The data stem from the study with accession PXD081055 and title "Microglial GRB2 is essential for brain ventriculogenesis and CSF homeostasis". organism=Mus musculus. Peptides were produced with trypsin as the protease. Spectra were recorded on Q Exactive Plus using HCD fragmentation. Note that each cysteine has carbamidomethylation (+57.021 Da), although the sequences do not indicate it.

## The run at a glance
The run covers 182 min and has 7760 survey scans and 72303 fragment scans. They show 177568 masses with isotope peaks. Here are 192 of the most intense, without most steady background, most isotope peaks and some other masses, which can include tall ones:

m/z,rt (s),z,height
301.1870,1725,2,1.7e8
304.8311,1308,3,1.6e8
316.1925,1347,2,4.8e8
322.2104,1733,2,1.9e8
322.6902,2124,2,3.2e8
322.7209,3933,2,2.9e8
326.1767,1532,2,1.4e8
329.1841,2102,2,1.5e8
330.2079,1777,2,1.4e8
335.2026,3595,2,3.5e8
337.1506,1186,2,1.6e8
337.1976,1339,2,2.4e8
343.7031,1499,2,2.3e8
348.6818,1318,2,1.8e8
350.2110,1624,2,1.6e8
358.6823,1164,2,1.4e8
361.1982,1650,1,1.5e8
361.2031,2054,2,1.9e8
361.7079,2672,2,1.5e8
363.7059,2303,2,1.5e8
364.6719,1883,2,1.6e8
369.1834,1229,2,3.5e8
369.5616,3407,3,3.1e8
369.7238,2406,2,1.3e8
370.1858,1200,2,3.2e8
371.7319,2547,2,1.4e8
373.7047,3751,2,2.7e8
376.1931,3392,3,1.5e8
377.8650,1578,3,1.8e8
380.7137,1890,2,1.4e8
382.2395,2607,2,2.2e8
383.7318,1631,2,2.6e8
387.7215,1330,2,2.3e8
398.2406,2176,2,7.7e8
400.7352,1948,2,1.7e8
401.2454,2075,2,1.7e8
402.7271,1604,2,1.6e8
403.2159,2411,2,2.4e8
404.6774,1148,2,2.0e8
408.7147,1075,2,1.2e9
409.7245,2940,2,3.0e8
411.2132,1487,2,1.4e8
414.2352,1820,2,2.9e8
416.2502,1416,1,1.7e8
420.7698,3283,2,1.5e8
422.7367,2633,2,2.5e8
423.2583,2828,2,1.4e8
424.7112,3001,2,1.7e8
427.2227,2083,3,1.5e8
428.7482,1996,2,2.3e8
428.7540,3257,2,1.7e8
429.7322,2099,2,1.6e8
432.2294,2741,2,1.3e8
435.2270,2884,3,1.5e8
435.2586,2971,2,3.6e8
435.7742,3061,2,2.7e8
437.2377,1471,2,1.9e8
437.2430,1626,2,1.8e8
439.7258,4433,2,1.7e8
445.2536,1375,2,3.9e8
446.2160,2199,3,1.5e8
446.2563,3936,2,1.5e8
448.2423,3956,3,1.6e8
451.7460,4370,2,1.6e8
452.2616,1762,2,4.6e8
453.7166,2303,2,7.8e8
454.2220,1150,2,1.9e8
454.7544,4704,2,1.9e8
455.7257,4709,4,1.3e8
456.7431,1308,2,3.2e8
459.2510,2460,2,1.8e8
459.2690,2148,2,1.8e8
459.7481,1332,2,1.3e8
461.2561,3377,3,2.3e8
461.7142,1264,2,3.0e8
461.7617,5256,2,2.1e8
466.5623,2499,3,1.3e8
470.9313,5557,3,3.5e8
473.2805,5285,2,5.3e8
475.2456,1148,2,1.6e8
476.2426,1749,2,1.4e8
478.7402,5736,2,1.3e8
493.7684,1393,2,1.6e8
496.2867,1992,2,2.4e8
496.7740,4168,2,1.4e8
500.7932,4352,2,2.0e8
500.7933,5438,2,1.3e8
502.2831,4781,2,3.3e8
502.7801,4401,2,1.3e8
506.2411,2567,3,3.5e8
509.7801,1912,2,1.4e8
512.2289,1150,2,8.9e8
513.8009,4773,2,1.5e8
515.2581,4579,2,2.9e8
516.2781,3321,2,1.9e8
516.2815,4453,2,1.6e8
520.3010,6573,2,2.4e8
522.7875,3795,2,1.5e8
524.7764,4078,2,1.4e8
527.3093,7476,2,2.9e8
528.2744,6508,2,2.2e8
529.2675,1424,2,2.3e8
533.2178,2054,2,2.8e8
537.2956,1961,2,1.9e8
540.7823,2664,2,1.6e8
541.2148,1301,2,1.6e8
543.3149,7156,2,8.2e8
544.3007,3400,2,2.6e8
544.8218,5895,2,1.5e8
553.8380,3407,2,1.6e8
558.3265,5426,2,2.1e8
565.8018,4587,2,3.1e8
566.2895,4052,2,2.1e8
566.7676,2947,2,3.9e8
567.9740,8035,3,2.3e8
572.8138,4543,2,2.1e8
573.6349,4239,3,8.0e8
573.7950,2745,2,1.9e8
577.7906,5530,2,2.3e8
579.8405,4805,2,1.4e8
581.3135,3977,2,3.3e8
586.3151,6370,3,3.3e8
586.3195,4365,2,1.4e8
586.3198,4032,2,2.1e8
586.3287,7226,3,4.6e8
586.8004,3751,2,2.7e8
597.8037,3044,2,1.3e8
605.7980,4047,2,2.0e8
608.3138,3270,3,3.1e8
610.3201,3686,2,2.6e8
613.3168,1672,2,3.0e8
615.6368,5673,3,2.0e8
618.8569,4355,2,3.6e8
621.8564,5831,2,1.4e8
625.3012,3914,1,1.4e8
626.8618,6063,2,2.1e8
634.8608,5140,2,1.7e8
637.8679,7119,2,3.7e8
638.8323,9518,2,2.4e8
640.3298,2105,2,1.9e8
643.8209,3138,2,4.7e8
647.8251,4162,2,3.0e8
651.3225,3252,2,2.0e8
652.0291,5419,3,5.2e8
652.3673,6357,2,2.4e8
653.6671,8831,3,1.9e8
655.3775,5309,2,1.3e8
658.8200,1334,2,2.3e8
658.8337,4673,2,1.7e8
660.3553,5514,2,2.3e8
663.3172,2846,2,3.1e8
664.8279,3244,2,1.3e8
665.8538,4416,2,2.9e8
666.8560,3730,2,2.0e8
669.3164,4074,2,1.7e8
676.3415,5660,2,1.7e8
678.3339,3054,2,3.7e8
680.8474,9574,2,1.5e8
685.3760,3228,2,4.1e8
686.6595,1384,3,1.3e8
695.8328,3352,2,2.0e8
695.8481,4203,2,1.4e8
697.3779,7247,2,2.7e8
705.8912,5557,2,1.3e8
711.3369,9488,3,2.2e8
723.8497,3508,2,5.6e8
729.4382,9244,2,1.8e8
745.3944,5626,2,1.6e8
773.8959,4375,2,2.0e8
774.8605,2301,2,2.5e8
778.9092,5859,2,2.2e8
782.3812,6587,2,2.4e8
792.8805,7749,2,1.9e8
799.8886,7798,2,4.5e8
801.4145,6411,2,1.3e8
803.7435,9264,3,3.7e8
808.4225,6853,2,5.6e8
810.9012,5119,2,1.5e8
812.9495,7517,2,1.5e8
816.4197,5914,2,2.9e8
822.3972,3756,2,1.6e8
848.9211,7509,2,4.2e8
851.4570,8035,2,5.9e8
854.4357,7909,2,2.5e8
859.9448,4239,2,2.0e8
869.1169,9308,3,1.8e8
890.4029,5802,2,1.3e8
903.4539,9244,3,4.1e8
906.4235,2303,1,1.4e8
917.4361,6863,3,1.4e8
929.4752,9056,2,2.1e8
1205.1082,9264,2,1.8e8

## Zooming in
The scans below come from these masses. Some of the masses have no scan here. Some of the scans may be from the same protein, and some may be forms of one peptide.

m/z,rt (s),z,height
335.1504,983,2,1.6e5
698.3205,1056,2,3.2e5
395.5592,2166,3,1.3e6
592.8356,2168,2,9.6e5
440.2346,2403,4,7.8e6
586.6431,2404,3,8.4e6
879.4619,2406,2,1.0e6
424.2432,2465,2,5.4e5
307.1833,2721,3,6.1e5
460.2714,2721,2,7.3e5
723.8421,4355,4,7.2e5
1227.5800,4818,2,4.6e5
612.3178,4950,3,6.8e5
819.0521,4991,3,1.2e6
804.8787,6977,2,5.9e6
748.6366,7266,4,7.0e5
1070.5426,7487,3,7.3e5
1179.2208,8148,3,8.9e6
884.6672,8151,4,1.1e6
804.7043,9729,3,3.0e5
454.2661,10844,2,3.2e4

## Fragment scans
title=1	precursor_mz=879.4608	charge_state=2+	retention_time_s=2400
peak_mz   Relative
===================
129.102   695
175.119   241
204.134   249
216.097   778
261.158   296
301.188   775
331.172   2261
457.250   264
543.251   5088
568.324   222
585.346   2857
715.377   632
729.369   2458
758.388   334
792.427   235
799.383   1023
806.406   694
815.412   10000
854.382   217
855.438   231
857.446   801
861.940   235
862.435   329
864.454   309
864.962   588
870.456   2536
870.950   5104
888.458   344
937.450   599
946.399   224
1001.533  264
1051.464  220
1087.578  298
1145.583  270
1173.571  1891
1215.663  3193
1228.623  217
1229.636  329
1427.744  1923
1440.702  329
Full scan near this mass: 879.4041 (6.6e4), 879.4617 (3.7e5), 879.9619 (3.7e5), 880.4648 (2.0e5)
Annotated peaks: 204.134 is y2 | 301.188 is y3 | 585.346 is y5 | 888.458 is y8 | 1001.533 is y9 | 1215.663 is y11 | 1427.744 is y13 | 792.427 is y14++ | 331.172 is b3 | 543.251 is b5 | 1173.571 is b11 | 729.369 is b13++ | 806.406 is b15++ | 129.102 is y1-H2O | 568.324 is y5-NH3 | 1440.702 is b13-NH3 | 1145.583 is a11 | 870.950 is parent-NH3++
Suggested sequence: SSRPDTLLSSEQRPGK
Confidence: 99%
Protein: Microtubule-associated protein 1A (Map1a, Q9QYR6)

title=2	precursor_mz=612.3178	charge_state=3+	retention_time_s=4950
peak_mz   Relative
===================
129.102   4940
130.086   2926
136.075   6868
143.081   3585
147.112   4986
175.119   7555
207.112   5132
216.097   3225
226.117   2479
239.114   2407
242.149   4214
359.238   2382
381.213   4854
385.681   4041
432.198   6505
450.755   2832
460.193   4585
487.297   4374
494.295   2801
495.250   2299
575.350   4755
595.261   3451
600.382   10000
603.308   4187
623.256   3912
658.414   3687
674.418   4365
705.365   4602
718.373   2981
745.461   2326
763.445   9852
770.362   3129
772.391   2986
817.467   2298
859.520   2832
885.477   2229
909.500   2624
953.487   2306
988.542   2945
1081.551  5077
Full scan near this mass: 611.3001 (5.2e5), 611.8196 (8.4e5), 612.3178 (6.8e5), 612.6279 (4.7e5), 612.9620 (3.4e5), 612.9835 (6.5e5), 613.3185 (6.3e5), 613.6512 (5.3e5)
Annotated peaks: 175.119 is y1 | 953.487 is y9-H2O
Suggested sequence: QMLPQPAPPQLSQADGR at M+1
Confidence: 35%
Could also be: ISELPDNMLSTSRKDK at M+1 [10%]
The evidence is split between these peptides.
Protein: Tau-tubulin kinase 1 (Ttbk1, Q6PCN3), if the peptide is right

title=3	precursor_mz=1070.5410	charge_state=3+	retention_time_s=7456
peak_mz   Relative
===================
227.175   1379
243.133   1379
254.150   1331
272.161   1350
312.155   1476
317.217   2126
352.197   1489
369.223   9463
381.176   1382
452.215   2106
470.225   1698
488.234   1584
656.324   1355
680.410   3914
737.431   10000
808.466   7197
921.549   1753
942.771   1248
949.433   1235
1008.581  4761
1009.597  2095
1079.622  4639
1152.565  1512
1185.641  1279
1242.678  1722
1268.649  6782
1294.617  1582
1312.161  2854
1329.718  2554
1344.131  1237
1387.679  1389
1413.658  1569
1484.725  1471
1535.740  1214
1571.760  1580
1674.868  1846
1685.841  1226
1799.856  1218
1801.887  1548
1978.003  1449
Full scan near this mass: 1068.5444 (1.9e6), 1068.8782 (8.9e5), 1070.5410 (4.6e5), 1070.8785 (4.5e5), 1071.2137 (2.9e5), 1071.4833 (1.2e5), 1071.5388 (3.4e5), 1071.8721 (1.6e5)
Annotated peaks: 369.223 is y3 | 680.410 is y6 | 737.431 is y7 | 808.466 is y8 | 921.549 is y9 | 1008.581 is y10 | 1079.622 is y11 | 1242.678 is y12 | 1329.718 is y13 | 1674.868 is y16 | 1978.003 is y19 | 1268.649 is y24++ | 1312.161 is y25++ | 243.133 is b2 | 488.234 is b5 | 1535.740 is b15 | 352.197 is y3-NH3 | 312.155 is b3-H2O | 470.225 is b5-H2O | 656.324 is b7-H2O | 254.150 is int. ASL-H2O | 272.161 is int. ASL
Suggested sequence: ELSSAVSPPNLHSDTPTFSYASLAGPTIPPR
Confidence: 99%
Protein: Microtubule-associated protein 1A (Map1a, Q9QYR6)

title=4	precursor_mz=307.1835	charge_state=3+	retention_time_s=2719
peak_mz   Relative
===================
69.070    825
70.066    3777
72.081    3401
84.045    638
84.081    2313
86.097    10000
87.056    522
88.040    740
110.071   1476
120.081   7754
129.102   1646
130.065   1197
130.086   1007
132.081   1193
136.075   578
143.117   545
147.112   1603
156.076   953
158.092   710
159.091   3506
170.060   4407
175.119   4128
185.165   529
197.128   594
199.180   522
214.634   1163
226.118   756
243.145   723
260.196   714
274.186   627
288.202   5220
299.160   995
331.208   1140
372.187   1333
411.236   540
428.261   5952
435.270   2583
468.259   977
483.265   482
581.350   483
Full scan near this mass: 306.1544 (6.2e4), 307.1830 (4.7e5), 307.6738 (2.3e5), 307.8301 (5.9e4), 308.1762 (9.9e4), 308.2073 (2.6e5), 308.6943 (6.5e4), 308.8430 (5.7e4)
Annotated peaks: 175.119 is y1 | 288.202 is y2 | 435.270 is y3 | 243.145 is b2 | 372.187 is b3 | 158.092 is y1-NH3 | 226.118 is b2-NH3 | 87.056 is a1 | 84.045 is E-H2O immonium | 84.081 is K-NH3 immonium | 86.097 is L/I immonium | 120.081 is F immonium
Suggested sequence: NKEIFLR
Confidence: 95%
Protein: Heat shock protein HSP 90-beta (Hsp90ab1, P11499) (or a close relative)

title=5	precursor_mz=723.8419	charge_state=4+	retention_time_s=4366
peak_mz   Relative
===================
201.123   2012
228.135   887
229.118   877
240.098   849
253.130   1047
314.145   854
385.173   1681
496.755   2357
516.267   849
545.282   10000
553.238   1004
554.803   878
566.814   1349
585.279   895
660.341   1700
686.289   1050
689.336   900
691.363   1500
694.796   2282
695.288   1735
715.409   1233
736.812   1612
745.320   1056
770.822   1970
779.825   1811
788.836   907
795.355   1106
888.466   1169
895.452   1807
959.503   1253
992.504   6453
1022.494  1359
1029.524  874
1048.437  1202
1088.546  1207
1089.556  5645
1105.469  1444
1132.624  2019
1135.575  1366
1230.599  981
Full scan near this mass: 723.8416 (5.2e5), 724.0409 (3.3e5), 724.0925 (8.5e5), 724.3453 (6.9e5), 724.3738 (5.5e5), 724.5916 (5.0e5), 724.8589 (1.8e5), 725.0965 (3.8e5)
Annotated peaks: 691.363 is y7 | 895.452 is y9 | 992.504 is y10 | 496.755 is y10++ | 1089.556 is y11 | 545.282 is y11++ | 201.123 is b2 | 1048.437 is b10 | 1105.469 is b11 | 553.238 is b11++ | 694.796 is b14++ | 745.320 is b15++ | 788.836 is b16++ | 686.289 is b14-NH3++ | 736.812 is b15-NH3++ | 779.825 is b16-H2O++ | 228.135 is int. LN | 385.173 is int. PGET
Suggested sequence: LSHSGDHEANGPGETSLNPPGFATATAEK
Confidence: 90%
Protein: Microtubule-associated protein 1A (Map1a, Q9QYR6)

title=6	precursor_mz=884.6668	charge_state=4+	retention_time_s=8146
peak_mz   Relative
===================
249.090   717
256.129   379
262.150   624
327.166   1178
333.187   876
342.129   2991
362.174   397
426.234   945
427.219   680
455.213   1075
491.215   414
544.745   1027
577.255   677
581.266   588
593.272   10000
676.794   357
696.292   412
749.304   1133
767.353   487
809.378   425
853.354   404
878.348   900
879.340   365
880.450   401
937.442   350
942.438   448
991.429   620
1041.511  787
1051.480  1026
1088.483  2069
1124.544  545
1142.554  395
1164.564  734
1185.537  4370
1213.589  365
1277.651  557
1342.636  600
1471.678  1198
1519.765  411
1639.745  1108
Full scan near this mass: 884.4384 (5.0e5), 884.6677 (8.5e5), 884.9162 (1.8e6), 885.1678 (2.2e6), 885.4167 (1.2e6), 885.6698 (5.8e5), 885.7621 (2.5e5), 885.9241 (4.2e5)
Annotated peaks: 262.150 is y2 | 333.187 is y3 | 577.255 is y5 | 749.304 is y7 | 878.348 is y8 | 991.429 is y9 | 1088.483 is y10 | 544.745 is y10++ | 1185.537 is y11 | 593.272 is y11++ | 1639.745 is y15 | 942.438 is b9 | 1041.511 is b10 | 1142.554 is b11 | 1213.589 is b12 | 1342.636 is b13 | 1471.678 is b14 | 1124.544 is b11-H2O | 256.129 is int. PSA | 327.166 is int. PSAA | 342.129 is int. PDE | 426.234 is int. PSAAV | 455.213 is int. PDEI
Suggested sequence: LGLGIDEDEVTAEEPSAAVPDEIPPLEGDEDASR
Confidence: 90%
Protein: Heat shock protein HSP 90-beta (Hsp90ab1, P11499)

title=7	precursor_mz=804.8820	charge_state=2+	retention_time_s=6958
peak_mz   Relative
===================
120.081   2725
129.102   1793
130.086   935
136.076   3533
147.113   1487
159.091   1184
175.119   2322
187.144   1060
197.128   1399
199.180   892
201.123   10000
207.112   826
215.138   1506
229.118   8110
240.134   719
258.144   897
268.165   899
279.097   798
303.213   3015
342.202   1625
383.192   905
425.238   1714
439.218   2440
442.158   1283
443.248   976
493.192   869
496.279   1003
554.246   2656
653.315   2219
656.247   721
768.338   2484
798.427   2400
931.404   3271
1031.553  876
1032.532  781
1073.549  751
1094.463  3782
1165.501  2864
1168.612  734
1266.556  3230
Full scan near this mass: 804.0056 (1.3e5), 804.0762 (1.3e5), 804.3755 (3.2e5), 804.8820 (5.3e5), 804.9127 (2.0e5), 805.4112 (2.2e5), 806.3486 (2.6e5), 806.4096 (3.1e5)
Annotated peaks: none
Suggested sequence: no peptide assigned
Seems to contain ions of: DLLTAYYDVDYEK (2+), giving 147.113 is y1 | 229.118 is b2 | 342.202 is b3 | 439.218 is y3 | 443.248 is b4 | 554.246 is y4 | 653.315 is y5 | 768.338 is y6 | 931.404 is y7 | 1094.463 is y8 | 1165.501 is y9 | 1266.556 is y10

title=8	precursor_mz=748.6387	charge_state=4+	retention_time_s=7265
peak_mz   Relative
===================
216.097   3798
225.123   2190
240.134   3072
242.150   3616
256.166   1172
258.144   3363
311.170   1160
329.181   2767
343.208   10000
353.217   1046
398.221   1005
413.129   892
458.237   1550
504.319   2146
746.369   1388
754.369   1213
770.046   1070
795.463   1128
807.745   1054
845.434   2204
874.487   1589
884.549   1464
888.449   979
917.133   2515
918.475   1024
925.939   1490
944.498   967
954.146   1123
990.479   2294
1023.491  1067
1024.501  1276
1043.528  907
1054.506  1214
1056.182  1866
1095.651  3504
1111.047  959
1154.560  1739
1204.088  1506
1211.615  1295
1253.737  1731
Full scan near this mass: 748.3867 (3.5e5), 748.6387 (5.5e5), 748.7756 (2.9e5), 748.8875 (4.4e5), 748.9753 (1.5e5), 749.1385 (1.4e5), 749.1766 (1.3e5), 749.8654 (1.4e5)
Annotated peaks: none
Suggested sequence: unidentified

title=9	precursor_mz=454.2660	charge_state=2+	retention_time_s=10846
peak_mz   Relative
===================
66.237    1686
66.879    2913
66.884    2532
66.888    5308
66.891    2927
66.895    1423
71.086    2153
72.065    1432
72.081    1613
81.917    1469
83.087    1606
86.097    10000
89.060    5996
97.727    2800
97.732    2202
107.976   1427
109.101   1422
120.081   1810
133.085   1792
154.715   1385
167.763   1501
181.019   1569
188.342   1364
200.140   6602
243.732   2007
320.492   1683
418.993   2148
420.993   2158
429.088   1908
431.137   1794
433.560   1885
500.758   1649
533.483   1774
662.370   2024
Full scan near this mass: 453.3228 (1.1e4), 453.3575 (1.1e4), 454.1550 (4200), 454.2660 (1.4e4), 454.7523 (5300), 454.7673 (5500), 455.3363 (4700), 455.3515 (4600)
Annotated peaks: none
Suggested sequence: no reliable match

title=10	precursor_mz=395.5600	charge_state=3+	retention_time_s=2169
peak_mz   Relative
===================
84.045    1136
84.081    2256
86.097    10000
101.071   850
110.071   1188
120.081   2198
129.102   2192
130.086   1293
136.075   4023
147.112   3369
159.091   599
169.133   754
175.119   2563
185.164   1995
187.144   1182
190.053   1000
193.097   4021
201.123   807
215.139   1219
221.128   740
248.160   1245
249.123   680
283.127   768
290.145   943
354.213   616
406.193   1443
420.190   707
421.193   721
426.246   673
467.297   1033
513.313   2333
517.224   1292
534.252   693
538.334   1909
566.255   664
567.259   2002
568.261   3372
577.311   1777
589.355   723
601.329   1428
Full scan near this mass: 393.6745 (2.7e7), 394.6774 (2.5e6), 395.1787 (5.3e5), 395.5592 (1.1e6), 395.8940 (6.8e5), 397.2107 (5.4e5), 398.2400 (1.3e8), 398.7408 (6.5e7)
Annotated peaks: 147.112 is y1 | 406.193 is y4 | 534.252 is y5 | 354.213 is b4 | 467.297 is b5 | 538.334 is b6 | 129.102 is y1-H2O | 130.086 is y1-NH3 | 517.224 is y5-NH3 | 84.045 is Q-NH3 immonium | 84.081 is K-NH3 immonium | 86.097 is L/I immonium | 101.071 is Q immonium
Suggested sequence: KGPALAIQSGDK
Confidence: 99%
Protein: RNA-binding protein 14 (Rbm14, Q8C2Q3)

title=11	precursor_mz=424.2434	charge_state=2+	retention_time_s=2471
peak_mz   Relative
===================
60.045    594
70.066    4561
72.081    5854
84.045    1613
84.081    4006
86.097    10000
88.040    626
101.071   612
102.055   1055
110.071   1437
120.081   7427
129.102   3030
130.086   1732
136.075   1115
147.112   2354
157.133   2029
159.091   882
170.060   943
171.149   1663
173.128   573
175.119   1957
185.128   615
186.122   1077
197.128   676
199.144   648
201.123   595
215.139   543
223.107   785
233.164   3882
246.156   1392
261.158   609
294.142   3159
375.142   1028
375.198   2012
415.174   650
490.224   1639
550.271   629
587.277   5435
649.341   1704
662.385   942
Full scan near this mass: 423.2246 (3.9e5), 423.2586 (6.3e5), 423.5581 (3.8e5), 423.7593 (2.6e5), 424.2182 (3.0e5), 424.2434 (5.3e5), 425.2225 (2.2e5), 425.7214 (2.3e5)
Annotated peaks: 175.119 is y1 | 550.271 is y4 | 649.341 is y5 | 199.144 is b2 | 171.149 is a2 | 72.081 is V immonium | 120.081 is F immonium
Suggested sequence: VVVNNFR
Confidence: 95%
Protein: Melanoma-associated antigen E1 (Magee1, Q6PCZ4)

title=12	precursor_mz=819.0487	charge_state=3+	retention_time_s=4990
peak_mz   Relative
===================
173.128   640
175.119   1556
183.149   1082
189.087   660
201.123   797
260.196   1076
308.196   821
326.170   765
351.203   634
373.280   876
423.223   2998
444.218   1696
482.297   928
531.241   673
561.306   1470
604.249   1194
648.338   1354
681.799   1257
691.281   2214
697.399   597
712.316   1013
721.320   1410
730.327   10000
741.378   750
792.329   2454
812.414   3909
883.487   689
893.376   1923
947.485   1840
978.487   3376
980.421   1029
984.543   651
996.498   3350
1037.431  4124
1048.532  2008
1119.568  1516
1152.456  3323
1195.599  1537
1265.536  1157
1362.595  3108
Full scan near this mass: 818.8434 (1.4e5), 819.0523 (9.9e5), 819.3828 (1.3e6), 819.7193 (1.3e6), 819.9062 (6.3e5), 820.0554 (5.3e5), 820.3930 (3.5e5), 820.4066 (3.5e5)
Annotated peaks: 175.119 is y1 | 444.218 is y4 | 604.249 is y5 | 691.281 is y6 | 792.329 is y7 | 893.376 is y8 | 1037.431 is y10 | 1152.456 is y11 | 1265.536 is y12 | 1362.595 is y13 | 681.799 is y13++ | 730.327 is y14++ | 482.297 is b5 | 812.414 is b8 | 996.498 is b10 | 721.320 is y14-H2O++ | 351.203 is b4-H2O | 978.487 is b10-H2O | 173.128 is int. IS-CO | 189.087 is int. ST | 201.123 is int. IS | 308.196 is int. PPL | 326.170 is int. PLN(deam) | 423.223 is int. PPLN(deam)
Suggested sequence: APISLSQDPSPPLN(deam)GSTTSCGPDR
Confidence: 99%
Protein: Microtubule-associated protein 1A (Map1a, Q9QYR6)

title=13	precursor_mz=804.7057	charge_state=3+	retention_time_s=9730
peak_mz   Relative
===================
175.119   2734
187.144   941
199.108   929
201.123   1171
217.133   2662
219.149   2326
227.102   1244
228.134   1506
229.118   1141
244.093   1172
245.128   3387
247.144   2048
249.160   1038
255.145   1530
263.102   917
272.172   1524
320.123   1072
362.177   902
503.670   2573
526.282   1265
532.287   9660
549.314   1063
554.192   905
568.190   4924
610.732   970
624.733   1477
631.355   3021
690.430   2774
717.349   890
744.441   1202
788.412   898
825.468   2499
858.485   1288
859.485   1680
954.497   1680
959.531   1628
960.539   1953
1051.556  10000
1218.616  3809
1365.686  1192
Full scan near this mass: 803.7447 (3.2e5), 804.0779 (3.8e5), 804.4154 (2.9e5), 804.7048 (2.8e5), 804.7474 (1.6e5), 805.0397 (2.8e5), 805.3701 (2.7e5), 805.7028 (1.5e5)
Annotated peaks: 175.119 is y1 | 549.314 is y4 | 825.468 is y6 | 954.497 is y7 | 1051.556 is y8 | 526.282 is y8++ | 247.144 is b2 | 532.287 is y4-NH3 | 219.149 is a2
Suggested sequence: VFIMDSCDELIPEYLNFIR with a potassium ion in place of a proton (+37.956 Da); the site is not settled
Confidence: 40%
Protein: Heat shock protein HSP 90-beta (Hsp90ab1, P11499), if the peptide is right

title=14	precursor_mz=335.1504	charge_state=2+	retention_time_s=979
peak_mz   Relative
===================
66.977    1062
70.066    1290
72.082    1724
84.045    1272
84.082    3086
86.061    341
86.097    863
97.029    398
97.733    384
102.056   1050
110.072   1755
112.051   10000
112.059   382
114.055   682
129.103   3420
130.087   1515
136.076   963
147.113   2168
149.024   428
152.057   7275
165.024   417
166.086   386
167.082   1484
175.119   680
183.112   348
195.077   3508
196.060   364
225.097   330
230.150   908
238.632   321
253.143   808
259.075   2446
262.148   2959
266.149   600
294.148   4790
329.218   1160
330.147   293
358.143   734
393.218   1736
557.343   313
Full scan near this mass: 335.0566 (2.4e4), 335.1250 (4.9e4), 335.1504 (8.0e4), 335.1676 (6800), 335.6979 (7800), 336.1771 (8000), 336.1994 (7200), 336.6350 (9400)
Annotated peaks: none
Suggested sequence: unidentified

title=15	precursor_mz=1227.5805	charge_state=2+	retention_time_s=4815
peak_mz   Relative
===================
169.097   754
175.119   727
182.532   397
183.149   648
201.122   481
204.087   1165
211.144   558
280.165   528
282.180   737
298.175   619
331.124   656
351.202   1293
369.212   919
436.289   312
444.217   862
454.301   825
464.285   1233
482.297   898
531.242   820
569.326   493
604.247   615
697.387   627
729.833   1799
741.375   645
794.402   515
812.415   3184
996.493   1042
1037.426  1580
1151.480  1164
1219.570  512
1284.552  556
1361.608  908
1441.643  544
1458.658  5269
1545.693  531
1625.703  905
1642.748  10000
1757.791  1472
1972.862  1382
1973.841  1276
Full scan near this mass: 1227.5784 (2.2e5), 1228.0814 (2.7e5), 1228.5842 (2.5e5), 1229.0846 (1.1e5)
Compared with scan 12, this peptide measures about 0.98 Da lighter. Recurring here: that scan's b5, b8, b10, y1, y4, y5 and y10. Moved by the same mass, divided by the ion's charge: scan 12's y11 to 1151.480, y13 to 1361.608, y14++ to 729.833.
Annotated peaks: 175.119 is y1 | 444.217 is y4 | 604.247 is y5 | 1037.426 is y10 | 1151.480 is y11 | 1361.608 is y13 | 1458.658 is y14 | 729.833 is y14++ | 1545.693 is y15 | 1642.748 is y16 | 1757.791 is y17 | 1972.862 is y19 | 169.097 is b2 | 282.180 is b3 | 369.212 is b4 | 482.297 is b5 | 569.326 is b6 | 697.387 is b7 | 812.415 is b8 | 996.493 is b10 | 1441.643 is y14-NH3 | 1625.703 is y16-NH3 | 351.202 is b4-H2O | 464.285 is b5-H2O | 794.402 is b8-H2O | 454.301 is a5 | 183.149 is int. PI-CO | 201.122 is int. IS | 211.144 is int. PI | 280.165 is int. PIS-H2O | 298.175 is int. PIS | 331.124 is int. SQD
Suggested sequence: APISLSQDPSPPLNGSTTSCGPDR
Confidence: 99%
Protein: Microtubule-associated protein 1A (Map1a, Q9QYR6)

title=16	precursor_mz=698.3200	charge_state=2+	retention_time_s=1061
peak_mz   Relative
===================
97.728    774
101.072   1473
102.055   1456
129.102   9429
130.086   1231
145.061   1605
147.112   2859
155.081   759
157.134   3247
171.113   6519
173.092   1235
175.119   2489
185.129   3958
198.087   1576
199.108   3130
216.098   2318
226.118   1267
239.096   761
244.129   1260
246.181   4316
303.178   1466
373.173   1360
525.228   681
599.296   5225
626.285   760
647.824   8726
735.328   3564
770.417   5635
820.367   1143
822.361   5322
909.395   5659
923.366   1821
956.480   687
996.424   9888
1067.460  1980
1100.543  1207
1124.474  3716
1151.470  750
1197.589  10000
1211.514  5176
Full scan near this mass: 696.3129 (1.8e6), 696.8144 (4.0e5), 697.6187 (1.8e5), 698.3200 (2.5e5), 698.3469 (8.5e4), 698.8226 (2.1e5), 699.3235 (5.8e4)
Annotated peaks: 175.119 is y1 | 303.178 is y2 | 735.328 is y6 | 822.361 is y7 | 909.395 is y8 | 996.424 is y9 | 1067.460 is y10 | 1124.474 is y11 | 1211.514 is y12 | 185.129 is b2 | 525.228 is y10-H2O++ | 157.134 is a2 | 198.087 is int. ASG-H2O | 216.098 is int. ASG | 101.072 is Q immonium | 102.055 is E immonium
Suggested sequence: LASGASSSSSEEQR
Confidence: 99%
Protein: Tau-tubulin kinase 1 (Ttbk1, Q6PCN3)

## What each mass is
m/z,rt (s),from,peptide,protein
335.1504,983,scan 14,unlabelled,-
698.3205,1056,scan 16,LASGASSSSSEEQR,Ttbk1
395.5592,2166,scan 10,KGPALAIQSGDK,Rbm14
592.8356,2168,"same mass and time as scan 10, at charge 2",KGPALAIQSGDK,Rbm14
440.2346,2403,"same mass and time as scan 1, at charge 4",SSRPDTLLSSEQRPGK,Map1a
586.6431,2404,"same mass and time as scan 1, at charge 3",SSRPDTLLSSEQRPGK,Map1a
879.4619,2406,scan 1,SSRPDTLLSSEQRPGK,Map1a
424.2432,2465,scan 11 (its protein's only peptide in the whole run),VVVNNFR,Magee1 (rests on one peptide)
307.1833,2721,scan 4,NKEIFLR,Hsp90ab1 (or a close relative)
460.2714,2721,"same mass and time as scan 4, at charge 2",NKEIFLR,Hsp90ab1 (or a close relative)
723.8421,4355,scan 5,LSHSGDHEANGPGETSLNPPGFATATAEK,Map1a
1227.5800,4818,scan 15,APISLSQDPSPPLNGSTTSCGPDR,Map1a
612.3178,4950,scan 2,QMLPQPAPPQLSQADGR at M+1 (only a guess),"Ttbk1, if the peptide is right"
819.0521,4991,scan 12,APISLSQDPSPPLN(deam)GSTTSCGPDR,Map1a
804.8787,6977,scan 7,unlabelled,-
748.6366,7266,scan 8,unlabelled,-
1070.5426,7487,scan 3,ELSSAVSPPNLHSDTPTFSYASLAGPTIPPR,Map1a
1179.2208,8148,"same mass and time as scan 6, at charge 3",LGLGIDEDEVTAEEPSAAVPDEIPPLEGDEDASR,Hsp90ab1
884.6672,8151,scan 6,LGLGIDEDEVTAEEPSAAVPDEIPPLEGDEDASR,Hsp90ab1
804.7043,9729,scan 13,"VFIMDSCDELIPEYLNFIR plus a potassium ion in place of a proton (+37.956 Da), site not determined (only a guess)","Hsp90ab1, if the peptide is right"
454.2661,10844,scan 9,unlabelled,-

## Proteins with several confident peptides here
- Scans 1, 3, 5, 12 and 15: 4 peptides of Microtubule-associated protein 1A (Map1a, Q9QYR6). These scans cover residues 1987-2017, 2039-2062, 2329-2357 and 2378-2393 of its 2776 residues.
- Scans 4 and 6: 2 peptides of Heat shock protein HSP 90-beta (Hsp90ab1, P11499). These scans cover residues 35-41 and 686-719 of its 724 residues. 1 of the peptides could also come from a close relative. Scan 13 may belong here too.